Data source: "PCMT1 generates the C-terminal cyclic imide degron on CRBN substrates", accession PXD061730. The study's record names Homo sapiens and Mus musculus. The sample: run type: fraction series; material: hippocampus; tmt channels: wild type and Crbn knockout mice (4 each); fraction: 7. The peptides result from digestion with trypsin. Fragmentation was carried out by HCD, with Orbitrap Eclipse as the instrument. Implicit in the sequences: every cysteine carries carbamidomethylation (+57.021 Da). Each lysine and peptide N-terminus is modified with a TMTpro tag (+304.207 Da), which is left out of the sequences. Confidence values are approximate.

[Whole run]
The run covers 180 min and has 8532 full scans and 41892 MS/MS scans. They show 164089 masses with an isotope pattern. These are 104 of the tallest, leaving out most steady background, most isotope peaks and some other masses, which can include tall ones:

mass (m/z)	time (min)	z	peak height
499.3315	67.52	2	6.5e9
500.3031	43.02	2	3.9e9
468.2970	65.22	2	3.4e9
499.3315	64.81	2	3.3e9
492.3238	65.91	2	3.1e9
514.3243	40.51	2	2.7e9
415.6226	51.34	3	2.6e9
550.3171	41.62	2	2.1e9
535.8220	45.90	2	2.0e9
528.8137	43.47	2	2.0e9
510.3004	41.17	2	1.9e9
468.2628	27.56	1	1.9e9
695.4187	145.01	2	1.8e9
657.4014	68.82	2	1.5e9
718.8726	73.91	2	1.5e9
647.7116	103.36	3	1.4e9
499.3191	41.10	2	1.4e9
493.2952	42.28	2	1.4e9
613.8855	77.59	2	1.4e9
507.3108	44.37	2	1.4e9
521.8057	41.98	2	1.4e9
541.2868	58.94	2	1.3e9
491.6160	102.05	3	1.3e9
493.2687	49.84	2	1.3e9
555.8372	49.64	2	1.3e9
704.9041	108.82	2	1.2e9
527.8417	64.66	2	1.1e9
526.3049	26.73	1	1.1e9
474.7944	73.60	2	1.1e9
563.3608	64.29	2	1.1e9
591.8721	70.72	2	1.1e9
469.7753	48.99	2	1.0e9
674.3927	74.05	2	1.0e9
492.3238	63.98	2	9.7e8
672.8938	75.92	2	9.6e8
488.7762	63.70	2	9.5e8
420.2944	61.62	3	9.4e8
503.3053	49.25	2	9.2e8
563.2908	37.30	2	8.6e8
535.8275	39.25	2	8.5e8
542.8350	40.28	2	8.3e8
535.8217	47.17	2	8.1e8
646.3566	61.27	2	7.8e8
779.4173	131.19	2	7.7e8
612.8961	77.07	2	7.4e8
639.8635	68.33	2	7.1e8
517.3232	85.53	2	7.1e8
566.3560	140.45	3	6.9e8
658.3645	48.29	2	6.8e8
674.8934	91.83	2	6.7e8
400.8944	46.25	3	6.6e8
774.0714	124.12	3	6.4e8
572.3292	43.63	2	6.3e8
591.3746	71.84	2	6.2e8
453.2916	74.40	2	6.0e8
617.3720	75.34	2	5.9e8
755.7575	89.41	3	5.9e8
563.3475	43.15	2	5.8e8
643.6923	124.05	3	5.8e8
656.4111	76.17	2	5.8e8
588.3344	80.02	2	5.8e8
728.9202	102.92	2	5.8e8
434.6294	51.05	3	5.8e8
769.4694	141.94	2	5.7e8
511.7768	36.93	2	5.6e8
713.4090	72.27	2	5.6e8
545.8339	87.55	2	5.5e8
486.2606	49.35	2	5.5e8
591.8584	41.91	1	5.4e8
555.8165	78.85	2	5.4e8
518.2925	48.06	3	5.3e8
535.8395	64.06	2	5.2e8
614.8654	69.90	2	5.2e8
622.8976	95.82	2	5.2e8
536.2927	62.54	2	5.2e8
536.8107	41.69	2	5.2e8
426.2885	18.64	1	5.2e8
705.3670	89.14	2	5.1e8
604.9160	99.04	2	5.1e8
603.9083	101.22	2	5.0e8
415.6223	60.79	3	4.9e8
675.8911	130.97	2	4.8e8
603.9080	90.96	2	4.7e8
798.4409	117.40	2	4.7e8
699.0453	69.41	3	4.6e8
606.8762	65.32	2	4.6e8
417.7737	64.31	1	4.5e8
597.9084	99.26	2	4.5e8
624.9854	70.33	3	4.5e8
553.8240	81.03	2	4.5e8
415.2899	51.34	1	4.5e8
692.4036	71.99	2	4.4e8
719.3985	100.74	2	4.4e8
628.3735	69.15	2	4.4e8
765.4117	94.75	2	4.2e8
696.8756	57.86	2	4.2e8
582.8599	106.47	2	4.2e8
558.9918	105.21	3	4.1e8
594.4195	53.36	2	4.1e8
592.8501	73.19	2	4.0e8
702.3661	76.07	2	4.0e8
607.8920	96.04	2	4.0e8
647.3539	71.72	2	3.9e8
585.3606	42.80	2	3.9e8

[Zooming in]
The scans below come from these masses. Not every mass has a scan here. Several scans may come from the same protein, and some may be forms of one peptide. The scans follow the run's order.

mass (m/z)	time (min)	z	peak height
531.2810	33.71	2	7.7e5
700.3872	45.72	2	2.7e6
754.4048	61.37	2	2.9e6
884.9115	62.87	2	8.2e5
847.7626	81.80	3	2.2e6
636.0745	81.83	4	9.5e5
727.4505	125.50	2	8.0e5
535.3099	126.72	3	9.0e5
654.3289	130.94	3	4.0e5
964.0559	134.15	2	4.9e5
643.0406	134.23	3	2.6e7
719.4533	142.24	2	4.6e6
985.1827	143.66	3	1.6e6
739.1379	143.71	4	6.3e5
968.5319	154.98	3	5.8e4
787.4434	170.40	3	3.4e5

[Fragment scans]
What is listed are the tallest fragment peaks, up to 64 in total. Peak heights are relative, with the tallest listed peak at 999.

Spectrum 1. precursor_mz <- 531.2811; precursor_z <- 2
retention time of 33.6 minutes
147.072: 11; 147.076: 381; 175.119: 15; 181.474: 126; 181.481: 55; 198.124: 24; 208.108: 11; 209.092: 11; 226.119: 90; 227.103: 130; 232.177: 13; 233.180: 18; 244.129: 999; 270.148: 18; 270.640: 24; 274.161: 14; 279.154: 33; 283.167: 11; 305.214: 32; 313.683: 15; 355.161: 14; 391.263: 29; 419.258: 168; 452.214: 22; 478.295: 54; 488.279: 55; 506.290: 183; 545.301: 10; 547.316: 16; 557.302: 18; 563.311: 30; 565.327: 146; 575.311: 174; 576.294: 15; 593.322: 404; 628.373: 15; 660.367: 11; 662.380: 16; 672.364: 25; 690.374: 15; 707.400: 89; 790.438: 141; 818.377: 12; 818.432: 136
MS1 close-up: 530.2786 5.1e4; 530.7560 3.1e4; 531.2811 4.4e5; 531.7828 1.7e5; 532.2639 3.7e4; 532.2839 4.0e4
Likeliest peptide: NSSPQPQ (confidence 99%)
From: Purkinje cell protein 2 (Pcp2, P12660)
Assigned peaks: 147.08 [y1]; 226.12 [y2-H2O]; 227.10 [y2-NH3]; 244.13 [y2]; 305.21 [cleaved tag]; 355.16 [y3-NH3]; 391.26 [a1]; 419.26 [b1]; 452.21 [y4-NH3]; 478.30 [a2]; 488.28 [b2-H2O]; 506.29 [b2]; 565.33 [a3]; 575.31 [b3-H2O]; 576.29 [b3-NH3]; 593.32 [b3]; 662.38 [a4]; 672.36 [b4-H2O]; 690.37 [b4]; 790.44 [a5]; 818.43 [b5]

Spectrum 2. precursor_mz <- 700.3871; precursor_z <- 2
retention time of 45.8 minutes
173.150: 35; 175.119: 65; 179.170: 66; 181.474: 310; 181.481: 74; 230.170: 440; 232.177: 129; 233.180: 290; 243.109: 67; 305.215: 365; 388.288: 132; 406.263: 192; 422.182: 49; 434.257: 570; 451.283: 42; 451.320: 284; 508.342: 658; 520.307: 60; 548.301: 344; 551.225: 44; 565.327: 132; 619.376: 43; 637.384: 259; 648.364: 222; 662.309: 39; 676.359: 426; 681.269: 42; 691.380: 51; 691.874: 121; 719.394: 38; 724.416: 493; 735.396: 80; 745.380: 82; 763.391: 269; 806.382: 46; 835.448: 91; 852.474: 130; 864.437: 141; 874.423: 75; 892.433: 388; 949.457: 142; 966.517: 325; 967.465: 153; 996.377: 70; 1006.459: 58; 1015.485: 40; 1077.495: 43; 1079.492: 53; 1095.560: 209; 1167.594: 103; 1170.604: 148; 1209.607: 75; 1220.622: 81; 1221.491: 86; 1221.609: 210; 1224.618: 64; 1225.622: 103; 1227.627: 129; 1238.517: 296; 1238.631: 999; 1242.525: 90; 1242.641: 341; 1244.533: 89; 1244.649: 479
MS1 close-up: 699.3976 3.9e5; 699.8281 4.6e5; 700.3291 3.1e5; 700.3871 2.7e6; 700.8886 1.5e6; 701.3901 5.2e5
Likeliest peptide: ENQSEGK (confidence 99%)
From: Vacuolar protein sorting-associated protein 4A (Vps4a, Q8VEJ9)
Assigned peaks: 243.11 [internal-NQ]; 305.22 [cleaved tag]; 406.26 [a1]; 434.26 [b1]; 451.32 [y1]; 508.34 [y2]; 520.31 [a2]; 548.30 [b2]; 619.38 [y3-H2O]; 637.38 [y3]; 648.36 [a3]; 676.36 [b3]; 691.38 [precursor-H2O++]; 691.87 [precursor-NH3++]; 724.42 [y4]; 735.40 [a4]; 745.38 [b4-H2O]; 763.39 [b4]; 835.45 [y5-NH3]; 852.47 [y5]; 864.44 [a5]; 874.42 [b5-H2O]; 892.43 [b5]; 949.46 [b6]; 966.52 [y6]

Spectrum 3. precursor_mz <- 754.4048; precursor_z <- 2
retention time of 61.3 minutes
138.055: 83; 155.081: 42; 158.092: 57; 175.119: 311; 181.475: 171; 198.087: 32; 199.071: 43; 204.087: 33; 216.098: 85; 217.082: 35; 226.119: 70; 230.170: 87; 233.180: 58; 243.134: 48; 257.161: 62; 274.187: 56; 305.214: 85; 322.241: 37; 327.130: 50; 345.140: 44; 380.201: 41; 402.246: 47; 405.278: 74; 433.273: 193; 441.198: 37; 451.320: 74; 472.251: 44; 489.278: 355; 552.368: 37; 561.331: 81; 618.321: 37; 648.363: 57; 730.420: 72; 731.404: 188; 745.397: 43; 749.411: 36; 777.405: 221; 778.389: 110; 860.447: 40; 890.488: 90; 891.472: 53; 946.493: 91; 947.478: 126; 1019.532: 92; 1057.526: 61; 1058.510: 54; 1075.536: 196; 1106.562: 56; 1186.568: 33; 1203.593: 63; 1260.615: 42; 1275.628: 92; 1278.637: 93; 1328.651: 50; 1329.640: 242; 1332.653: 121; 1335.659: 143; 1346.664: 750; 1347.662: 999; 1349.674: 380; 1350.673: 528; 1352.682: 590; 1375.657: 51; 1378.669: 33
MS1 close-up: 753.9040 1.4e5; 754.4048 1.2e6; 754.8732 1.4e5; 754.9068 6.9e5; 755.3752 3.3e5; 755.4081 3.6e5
Likeliest peptide: QQSELQ[Deamidated]SQVR (confidence 99%)
From: LIM and SH3 domain protein 1 (Lasp1, Q61792)
Assigned peaks: 158.09 [y1-NH3]; 175.12 [y1]; 257.16 [y2-NH3]; 274.19 [y2]; 305.21 [cleaved tag]; 327.13 [internal-QSE-H2O]; 345.14 [internal-QSE]; 402.25 [y3]; 405.28 [a1]; 433.27 [b1]; 472.25 [y4-NH3]; 489.28 [y4]; 561.33 [b2]; 618.32 [y5]; 648.36 [b3]; 731.40 [y6]; 745.40 [precursor-H2O++]; 749.41 [a4]; 777.41 [b4]; 860.45 [y7]; 890.49 [b5]; 947.48 [y8]; 1019.53 [b6]; 1057.53 [y9-H2O]; 1058.51 [y9-NH3]; 1075.54 [y9]; 1106.56 [b7]

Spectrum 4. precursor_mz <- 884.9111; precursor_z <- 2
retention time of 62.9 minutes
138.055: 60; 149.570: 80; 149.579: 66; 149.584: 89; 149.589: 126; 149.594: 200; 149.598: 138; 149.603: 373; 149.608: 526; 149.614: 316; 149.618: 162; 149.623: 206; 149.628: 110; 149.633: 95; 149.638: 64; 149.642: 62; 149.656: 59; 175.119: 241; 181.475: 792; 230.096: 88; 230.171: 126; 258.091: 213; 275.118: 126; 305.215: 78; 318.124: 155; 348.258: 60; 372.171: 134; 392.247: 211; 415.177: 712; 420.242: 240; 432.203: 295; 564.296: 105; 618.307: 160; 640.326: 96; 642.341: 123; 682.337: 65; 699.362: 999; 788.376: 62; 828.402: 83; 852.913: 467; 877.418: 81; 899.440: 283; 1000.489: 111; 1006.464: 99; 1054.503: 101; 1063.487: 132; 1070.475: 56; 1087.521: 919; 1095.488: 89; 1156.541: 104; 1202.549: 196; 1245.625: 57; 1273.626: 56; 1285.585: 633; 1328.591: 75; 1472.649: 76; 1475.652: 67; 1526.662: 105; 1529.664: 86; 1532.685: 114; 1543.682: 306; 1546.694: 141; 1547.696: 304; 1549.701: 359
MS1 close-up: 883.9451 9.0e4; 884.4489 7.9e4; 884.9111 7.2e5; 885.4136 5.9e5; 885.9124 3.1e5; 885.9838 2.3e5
Likeliest peptide: DM[Oxidation]DSTAEGPIPCR (confidence 99%)
From: Disks large-associated protein 4 (Dlgap4, B1AZP2)
Assigned peaks: 175.12 [y1]; 305.22 [cleaved tag]; 318.12 [y2-NH3]; 392.25 [a1]; 415.18 [y3-NH3]; 420.24 [b1]; 432.20 [y3]; 618.31 [b3-CH4SO]; 642.34 [y5]; 682.34 [y6-NH3]; 699.36 [y6]; 828.40 [y7]; 852.91 [precursor-CH4SO++]; 877.42 [b6-CH4SO]; 899.44 [y8]; 1000.49 [y9]; 1006.46 [b7-CH4SO]; 1063.49 [b8-CH4SO]; 1087.52 [y10]; 1202.55 [y11]; 1273.63 [b10-CH4SO]; 1285.59 [y12-CH4SO]

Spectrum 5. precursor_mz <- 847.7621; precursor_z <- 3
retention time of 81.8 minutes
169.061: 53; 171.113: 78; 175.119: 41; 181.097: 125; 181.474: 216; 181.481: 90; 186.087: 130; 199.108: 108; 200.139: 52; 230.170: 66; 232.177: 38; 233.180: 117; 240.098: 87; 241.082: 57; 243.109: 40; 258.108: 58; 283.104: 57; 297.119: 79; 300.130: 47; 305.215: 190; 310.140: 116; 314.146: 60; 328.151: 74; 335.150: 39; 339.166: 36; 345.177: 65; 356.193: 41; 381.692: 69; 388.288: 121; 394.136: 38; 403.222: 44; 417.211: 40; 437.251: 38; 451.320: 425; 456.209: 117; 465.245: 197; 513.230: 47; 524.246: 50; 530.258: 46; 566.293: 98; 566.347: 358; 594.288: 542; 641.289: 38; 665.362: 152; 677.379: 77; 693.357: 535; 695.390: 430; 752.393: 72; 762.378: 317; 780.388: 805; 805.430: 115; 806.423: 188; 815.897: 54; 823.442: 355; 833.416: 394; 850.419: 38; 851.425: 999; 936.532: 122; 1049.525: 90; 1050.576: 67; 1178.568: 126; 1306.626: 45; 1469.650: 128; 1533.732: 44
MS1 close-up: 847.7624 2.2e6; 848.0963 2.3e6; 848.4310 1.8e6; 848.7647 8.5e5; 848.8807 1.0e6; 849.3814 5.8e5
Likeliest peptide: CEVSAPTEQGQNLQEDK (confidence 99%)
From: Junctional adhesion molecule B (Jam2, Q9JI59)
Assigned peaks: 171.11 [internal-PT-CO]; 181.10 [internal-PT-H2O]; 186.09 [internal-QG]; 199.11 [internal-PT]; 240.10 [internal-EQ-H2O]; 243.11 [internal-QN]; 258.11 [internal-EQ]; 300.13 [internal-GQN]; 305.22 [cleaved tag]; 310.14 [internal-PTE-H2O]; 314.15 [internal-QGQ]; 328.15 [internal-PTE]; 356.19 [internal-QNL]; 403.22 [y4-H2O++]; 437.25 [a1]; 451.32 [y1]; 456.21 [internal-PTEQ]; 465.25 [b1]; 513.23 [internal-PTEQG]; 566.29 [a2]; 566.35 [y2]; 594.29 [b2]; 641.29 [internal-PTEQGQ]; 665.36 [a3]; 677.38 [y3-H2O]; 693.36 [b3]; 695.39 [y3]; 752.39 [a4]; 762.38 [b4-H2O]; 780.39 [b4]; 805.43 [y4-H2O]; 806.42 [y4-NH3]; 823.44 [y4]; 833.42 [b5-H2O]; 851.43 [b5]; 936.53 [y5]; 1049.53 [b7]; 1050.58 [y6]; 1178.57 [b8]; 1306.63 [b9]

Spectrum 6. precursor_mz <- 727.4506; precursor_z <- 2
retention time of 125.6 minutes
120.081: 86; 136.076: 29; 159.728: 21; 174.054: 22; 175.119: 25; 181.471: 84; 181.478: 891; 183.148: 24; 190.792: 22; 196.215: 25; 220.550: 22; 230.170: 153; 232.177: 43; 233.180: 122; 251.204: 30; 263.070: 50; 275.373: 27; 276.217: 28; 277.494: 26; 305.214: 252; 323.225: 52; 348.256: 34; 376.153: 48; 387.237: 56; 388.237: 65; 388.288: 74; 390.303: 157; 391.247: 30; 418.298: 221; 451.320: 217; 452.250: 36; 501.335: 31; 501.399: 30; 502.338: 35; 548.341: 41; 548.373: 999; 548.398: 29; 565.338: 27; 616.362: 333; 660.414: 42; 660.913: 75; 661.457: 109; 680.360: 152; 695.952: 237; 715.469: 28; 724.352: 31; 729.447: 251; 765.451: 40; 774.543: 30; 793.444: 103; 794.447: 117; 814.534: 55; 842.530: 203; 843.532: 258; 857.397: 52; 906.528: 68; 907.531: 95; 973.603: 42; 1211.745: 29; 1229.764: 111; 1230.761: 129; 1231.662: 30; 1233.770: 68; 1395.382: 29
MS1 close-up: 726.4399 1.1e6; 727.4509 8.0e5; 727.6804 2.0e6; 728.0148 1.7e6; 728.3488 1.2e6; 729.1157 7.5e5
Likeliest peptide: LM[Oxidation]DLLPK (confidence 50%); or IM[Oxidation]DLLPK (confidence 50%)
The I/L forms fit the peaks equally well.
From: Cleavage and polyadenylation specificity factor subunit 6 (Cpsf6, Q6NVF9) (or a close relative)
Assigned peaks for the leading candidate: 305.21 [cleaved tag]; 376.15 [internal-M[Oxidation]DL]; 390.30 [a1]; 418.30 [b1]; 451.32 [y1]; 501.34 [b2-CH4SO]; 548.37 [y2]; 565.34 [b2]; 616.36 [b3-CH4SO]; 661.46 [y3]; 680.36 [b3]; 729.45 [b4-CH4SO]; 765.45 [a4]; 774.54 [y4]; 793.44 [b4]; 842.53 [b5-CH4SO]; 906.53 [b5]

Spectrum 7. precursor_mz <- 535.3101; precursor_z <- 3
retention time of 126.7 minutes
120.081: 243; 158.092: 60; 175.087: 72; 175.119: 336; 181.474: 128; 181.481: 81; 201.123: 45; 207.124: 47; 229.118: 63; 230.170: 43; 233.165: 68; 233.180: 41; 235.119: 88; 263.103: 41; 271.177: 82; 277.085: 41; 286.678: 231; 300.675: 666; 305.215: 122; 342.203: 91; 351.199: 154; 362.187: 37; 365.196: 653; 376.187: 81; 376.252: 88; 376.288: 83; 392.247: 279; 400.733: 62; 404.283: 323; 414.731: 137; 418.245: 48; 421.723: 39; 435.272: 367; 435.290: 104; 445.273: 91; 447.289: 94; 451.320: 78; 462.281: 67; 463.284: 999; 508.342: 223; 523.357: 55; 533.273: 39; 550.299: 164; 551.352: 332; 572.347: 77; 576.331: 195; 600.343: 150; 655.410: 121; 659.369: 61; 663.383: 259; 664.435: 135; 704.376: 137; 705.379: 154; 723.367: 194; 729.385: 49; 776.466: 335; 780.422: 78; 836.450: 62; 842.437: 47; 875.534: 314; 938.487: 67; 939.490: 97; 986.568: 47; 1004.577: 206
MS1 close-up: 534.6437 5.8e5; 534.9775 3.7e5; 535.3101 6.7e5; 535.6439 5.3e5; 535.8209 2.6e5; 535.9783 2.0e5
Likeliest peptide: SAHEVILDFIR (confidence 99%)
From: Protein spire homolog 1 (Spire1, Q52KF3)
Assigned peaks: 120.08 [immonium F]; 158.09 [y1-NH3]; 175.12 [y1]; 201.12 [internal-EV-CO]; 229.12 [internal-EV]; 263.10 [internal-DF]; 271.18 [y2-NH3]; 300.68 [b3++]; 305.22 [cleaved tag]; 342.20 [internal-EVI]; 365.20 [b4++]; 376.19 [internal-LDF]; 392.25 [b1]; 414.73 [b5++]; 418.25 [y3-NH3]; 435.27 [y3]; 435.29 [a2]; 445.27 [b2-H2O]; 463.28 [b2]; 533.27 [y4-NH3]; 550.30 [y4]; 572.35 [a3]; 600.34 [b3]; 663.38 [y5]; 729.39 [b4]; 776.47 [y6]; 875.53 [y7]; 986.57 [y8-H2O]; 1004.58 [y8]

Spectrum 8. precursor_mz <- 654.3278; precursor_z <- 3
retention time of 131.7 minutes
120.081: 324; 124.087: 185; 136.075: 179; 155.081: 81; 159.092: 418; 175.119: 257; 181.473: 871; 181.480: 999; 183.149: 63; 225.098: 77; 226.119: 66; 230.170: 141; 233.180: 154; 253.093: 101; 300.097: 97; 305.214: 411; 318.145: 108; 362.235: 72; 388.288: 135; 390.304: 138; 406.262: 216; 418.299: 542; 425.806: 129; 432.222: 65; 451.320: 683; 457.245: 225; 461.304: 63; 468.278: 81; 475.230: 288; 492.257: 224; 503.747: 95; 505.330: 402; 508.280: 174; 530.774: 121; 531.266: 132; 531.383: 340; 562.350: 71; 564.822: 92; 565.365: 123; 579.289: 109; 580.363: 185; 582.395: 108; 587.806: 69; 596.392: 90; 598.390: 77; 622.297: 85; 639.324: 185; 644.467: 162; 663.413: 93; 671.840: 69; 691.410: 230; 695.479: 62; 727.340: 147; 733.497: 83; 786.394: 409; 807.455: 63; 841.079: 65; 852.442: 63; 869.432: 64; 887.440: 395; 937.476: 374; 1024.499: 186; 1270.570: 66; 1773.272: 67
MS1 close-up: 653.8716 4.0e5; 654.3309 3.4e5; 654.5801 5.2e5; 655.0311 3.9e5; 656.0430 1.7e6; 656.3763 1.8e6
Likeliest peptide: TVWMDHTFFPGYR (confidence 99%)
From: Xanthine dehydrogenase/oxidase (Xdh, Q00519)
Assigned peaks: 120.08 [immonium F]; 136.08 [immonium Y]; 159.09 [immonium W]; 175.12 [y1]; 305.21 [cleaved tag]; 318.15 [internal-PGY]; 406.26 [b1]; 475.23 [y4-NH3]; 492.26 [y4]; 503.75 [y8-H2O++]; 505.33 [b2]; 579.29 [b7-H2O++]; 622.30 [y5-NH3]; 639.32 [y5]; 663.41 [a3]; 691.41 [b3]; 786.39 [y6]; 869.43 [y7-H2O]; 887.44 [y7]; 937.48 [b5]; 1024.50 [y8]; 1270.57 [y10]

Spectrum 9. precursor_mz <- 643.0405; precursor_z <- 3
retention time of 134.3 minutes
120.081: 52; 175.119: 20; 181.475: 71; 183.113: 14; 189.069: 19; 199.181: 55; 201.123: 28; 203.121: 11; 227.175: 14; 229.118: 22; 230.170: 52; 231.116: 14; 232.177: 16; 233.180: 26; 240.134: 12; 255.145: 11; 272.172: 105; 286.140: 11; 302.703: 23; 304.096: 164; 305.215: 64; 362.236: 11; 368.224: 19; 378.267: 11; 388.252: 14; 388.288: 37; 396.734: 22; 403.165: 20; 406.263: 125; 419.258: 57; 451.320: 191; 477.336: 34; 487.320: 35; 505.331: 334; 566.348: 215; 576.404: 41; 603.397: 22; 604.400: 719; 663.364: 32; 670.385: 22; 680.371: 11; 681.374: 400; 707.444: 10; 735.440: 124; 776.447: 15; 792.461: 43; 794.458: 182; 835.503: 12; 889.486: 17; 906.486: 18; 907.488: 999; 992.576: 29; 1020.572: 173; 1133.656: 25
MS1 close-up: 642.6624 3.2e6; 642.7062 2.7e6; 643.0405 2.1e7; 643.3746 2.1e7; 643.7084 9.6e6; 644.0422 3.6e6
Likeliest peptide: TVVMGDLLIDDK (confidence 99%)
From: 5'(3')-deoxyribonucleotidase, cytosolic type (Nt5c, Q9JM14)
Assigned peaks: 189.07 [internal-MG]; 199.18 [internal-LL-CO]; 201.12 [internal-DL-CO]; 203.12 [internal-VM-CO]; 227.18 [internal-LL]; 229.12 [internal-DL]; 231.12 [internal-VM]; 286.14 [internal-GDL]; 304.10 [internal-MGD]; 305.22 [cleaved tag]; 378.27 [a1]; 403.17 [internal-VMGD]; 406.26 [b1]; 451.32 [y1]; 477.34 [a2]; 487.32 [b2-H2O]; 505.33 [b2]; 566.35 [y2]; 576.40 [a3]; 604.40 [b3]; 663.36 [y3-H2O]; 681.37 [y3]; 707.44 [a4]; 735.44 [b4]; 776.45 [y4-H2O]; 792.46 [b5]; 794.46 [y4]; 889.49 [b6-H2O]; 907.49 [b6]; 992.58 [a7]; 1020.57 [b7]; 1133.66 [b8]

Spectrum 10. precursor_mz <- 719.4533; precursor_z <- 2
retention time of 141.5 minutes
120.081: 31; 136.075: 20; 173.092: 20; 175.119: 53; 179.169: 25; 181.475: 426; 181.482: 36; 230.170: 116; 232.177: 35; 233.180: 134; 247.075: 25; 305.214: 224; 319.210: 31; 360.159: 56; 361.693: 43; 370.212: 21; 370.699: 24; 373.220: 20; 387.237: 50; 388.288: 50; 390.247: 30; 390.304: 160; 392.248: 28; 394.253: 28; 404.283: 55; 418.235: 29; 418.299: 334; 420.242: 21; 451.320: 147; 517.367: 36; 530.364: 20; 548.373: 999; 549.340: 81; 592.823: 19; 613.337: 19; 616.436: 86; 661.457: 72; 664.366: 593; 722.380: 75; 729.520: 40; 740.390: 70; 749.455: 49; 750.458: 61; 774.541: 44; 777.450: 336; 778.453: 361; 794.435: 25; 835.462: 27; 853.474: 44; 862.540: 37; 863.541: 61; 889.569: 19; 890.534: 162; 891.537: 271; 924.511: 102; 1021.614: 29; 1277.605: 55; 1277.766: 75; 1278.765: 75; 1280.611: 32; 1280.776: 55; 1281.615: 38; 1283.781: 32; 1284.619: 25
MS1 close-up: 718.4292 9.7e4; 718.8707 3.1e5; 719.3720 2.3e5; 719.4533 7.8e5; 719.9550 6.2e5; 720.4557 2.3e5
Likeliest peptide: LMDLLPK (confidence 50%); or IMDLLPK (confidence 50%)
The I/L forms fit the peaks equally well.
From: Cleavage and polyadenylation specificity factor subunit 6 (Cpsf6, Q6NVF9) (or a close relative)
Assigned peaks for the leading candidate: 247.08 [internal-MD]; 305.21 [cleaved tag]; 360.16 [internal-MDL]; 390.30 [a1]; 418.30 [b1]; 451.32 [y1]; 530.36 [y2-H2O]; 548.37 [y2]; 549.34 [b2]; 661.46 [y3]; 664.37 [b3]; 749.46 [a4]; 774.54 [y4]; 777.45 [b4]; 862.54 [a5]; 889.57 [y5]; 890.53 [b5]

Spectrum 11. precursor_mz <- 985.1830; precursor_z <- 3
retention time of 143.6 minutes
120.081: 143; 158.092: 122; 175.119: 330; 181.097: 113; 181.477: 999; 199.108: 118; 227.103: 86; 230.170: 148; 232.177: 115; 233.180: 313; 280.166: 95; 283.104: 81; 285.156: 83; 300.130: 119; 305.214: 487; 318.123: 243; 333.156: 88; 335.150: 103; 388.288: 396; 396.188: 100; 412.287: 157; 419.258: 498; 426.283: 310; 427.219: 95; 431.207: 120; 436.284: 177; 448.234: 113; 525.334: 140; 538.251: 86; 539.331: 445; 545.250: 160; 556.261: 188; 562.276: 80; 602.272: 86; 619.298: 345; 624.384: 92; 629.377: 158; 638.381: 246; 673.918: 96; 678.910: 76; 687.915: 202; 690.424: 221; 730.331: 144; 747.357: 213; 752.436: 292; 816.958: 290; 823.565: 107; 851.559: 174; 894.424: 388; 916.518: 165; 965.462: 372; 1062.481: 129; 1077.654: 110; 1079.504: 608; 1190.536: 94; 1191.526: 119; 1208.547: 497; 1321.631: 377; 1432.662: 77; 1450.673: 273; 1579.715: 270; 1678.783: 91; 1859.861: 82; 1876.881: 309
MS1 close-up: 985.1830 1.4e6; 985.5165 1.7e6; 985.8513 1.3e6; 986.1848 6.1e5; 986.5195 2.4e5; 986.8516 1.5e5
Likeliest peptide: NKPEPTVEEIENAFQGNLCR (confidence 99%)
From: Xanthine dehydrogenase/oxidase (Xdh, Q00519)
Assigned peaks: 120.08 [immonium F]; 158.09 [y1-NH3]; 175.12 [y1]; 181.10 [internal-PT-H2O]; 199.11 [internal-PT]; 227.10 [internal-PE]; 285.16 [internal-GNL]; 300.13 [internal-QGN]; 305.21 [cleaved tag]; 318.12 [y2-NH3]; 333.16 [internal-NAF]; 335.15 [y2]; 419.26 [b1]; 426.28 [b2++]; 427.22 [internal-EPTV]; 431.21 [y3-NH3]; 448.23 [y3]; 539.33 [b4++]; 545.25 [y4-NH3]; 556.26 [internal-PTVEE]; 562.28 [y4]; 602.27 [y5-NH3]; 619.30 [y5]; 629.38 [b6-H2O++]; 638.38 [b6++]; 678.91 [b7-H2O++]; 687.92 [b7++]; 730.33 [y6-NH3]; 747.36 [y6]; 752.44 [b8++]; 816.96 [b9++]; 823.57 [a2]; 851.56 [b2]; 894.42 [y7]; 965.46 [y8]; 1062.48 [y9-NH3]; 1077.65 [b4]; 1079.50 [y9]; 1190.54 [y10-H2O]; 1191.53 [y10-NH3]; 1208.55 [y10]; 1321.63 [y11]; 1432.66 [y12-H2O]; 1450.67 [y12]; 1579.72 [y13]; 1678.78 [y14]; 1859.86 [y16-NH3]; 1876.88 [y16]

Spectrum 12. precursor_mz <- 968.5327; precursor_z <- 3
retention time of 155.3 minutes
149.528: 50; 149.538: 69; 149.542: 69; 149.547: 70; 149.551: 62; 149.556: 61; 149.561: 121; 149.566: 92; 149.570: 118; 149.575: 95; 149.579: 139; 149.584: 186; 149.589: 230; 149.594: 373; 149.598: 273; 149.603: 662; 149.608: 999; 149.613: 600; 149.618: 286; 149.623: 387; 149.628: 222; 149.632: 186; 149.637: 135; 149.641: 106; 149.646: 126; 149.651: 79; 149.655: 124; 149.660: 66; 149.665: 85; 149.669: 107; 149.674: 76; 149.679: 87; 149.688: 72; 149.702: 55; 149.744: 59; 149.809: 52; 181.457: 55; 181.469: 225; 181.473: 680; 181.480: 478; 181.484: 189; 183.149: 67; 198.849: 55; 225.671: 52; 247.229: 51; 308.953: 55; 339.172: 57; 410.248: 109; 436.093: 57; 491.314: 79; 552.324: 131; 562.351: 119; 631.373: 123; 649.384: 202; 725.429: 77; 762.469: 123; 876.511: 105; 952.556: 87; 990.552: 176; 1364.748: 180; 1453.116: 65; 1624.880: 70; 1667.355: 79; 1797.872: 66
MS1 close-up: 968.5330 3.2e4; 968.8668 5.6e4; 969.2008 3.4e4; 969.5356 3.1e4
Likeliest peptide: SVASIGGNIITASPISDLNPVLM[Oxidation]ASR (confidence 60%)
From: Xanthine dehydrogenase/oxidase (Xdh, Q00519), if the peptide is right
Assigned peaks: 491.31 [b2]; 562.35 [b3]; 631.37 [b4-H2O]; 649.38 [b4]; 725.43 [y7-CH4SO]; 762.47 [b5]; 876.51 [b7]; 952.56 [y9-CH4SO]; 990.55 [b8]; 1364.75 [y13-CH4SO]

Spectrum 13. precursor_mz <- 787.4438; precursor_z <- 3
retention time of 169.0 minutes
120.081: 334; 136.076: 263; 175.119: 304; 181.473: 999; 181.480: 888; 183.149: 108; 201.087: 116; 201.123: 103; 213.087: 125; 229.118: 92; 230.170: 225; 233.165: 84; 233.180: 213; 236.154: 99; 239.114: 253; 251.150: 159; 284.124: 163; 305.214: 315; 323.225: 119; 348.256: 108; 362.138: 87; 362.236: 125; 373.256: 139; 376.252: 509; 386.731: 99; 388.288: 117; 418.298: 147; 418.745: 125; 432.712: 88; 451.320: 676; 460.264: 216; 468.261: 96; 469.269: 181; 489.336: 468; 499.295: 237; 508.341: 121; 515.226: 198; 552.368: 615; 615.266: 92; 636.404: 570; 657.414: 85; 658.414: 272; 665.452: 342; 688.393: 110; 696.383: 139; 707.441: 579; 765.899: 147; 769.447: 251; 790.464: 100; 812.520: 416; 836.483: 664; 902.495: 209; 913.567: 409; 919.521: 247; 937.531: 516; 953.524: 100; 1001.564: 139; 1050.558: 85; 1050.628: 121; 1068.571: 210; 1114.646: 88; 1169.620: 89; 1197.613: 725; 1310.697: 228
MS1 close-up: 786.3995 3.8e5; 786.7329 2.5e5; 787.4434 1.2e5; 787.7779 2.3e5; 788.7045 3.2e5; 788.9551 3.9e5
Likeliest peptide: ALFAETMELHTFLTK (confidence 99%)
From: Protein spire homolog 1 (Spire1, Q52KF3)
Assigned peaks: 120.08 [immonium F]; 201.09 [internal-AE]; 239.11 [internal-HT]; 251.15 [internal-LH]; 305.21 [cleaved tag]; 348.26 [a1]; 362.14 [internal-ETM]; 376.25 [b1]; 451.32 [y1]; 489.34 [b2]; 552.37 [y2]; 636.40 [b3]; 665.45 [y3]; 707.44 [b4]; 765.90 [b11-H2O++]; 812.52 [y4]; 836.48 [b5]; 913.57 [y5]; 919.52 [b6-H2O]; 937.53 [b6]; 1050.56 [b7-H2O]; 1050.63 [y6]; 1068.57 [b7]; 1169.62 [a8]; 1197.61 [b8]; 1310.70 [b9]

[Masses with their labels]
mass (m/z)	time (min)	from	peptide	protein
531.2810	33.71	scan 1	NSSPQPQ	Pcp2
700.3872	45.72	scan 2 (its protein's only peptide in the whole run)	ENQSEGK	Vps4a (rests on one peptide)
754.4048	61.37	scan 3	QQSELQ[Deamidated]SQVR	Lasp1
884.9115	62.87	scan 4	DM[Oxidation]DSTAEGPIPCR	Dlgap4
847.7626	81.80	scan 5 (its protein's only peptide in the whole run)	CEVSAPTEQGQNLQEDK	Jam2 (rests on one peptide)
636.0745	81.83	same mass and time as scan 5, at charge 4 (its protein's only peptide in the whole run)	CEVSAPTEQGQNLQEDK	Jam2 (rests on one peptide)
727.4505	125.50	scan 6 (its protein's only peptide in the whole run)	LM[Oxidation]DLLPK (I or L uncertain)	Cpsf6 (or a close relative) (rests on one peptide)
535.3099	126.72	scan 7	SAHEVILDFIR	Spire1
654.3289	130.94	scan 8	TVWMDHTFFPGYR	Xdh
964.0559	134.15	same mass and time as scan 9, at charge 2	TVVMGDLLIDDK	Nt5c
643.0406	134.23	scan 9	TVVMGDLLIDDK	Nt5c
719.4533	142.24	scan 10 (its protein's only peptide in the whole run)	LMDLLPK (I or L uncertain)	Cpsf6 (or a close relative) (rests on one peptide)
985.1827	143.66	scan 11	NKPEPTVEEIENAFQGNLCR	Xdh
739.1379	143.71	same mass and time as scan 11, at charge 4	NKPEPTVEEIENAFQGNLCR	Xdh
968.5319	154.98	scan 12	SVASIGGNIITASPISDLNPVLM[Oxidation]ASR (uncertain)	Xdh, if the peptide is right
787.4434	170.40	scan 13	ALFAETMELHTFLTK	Spire1

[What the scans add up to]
- Scans 7 and 13: 2 peptides of Protein spire homolog 1 (Spire1, Q52KF3). These scans cover residues 65-79 and 178-188 of its 598 residues.
- Scans 8 and 11: 2 peptides of Xanthine dehydrogenase/oxidase (Xdh, Q00519). These scans cover residues 132-151 and 384-396 of its 1335 residues. Scan 12 may belong here too.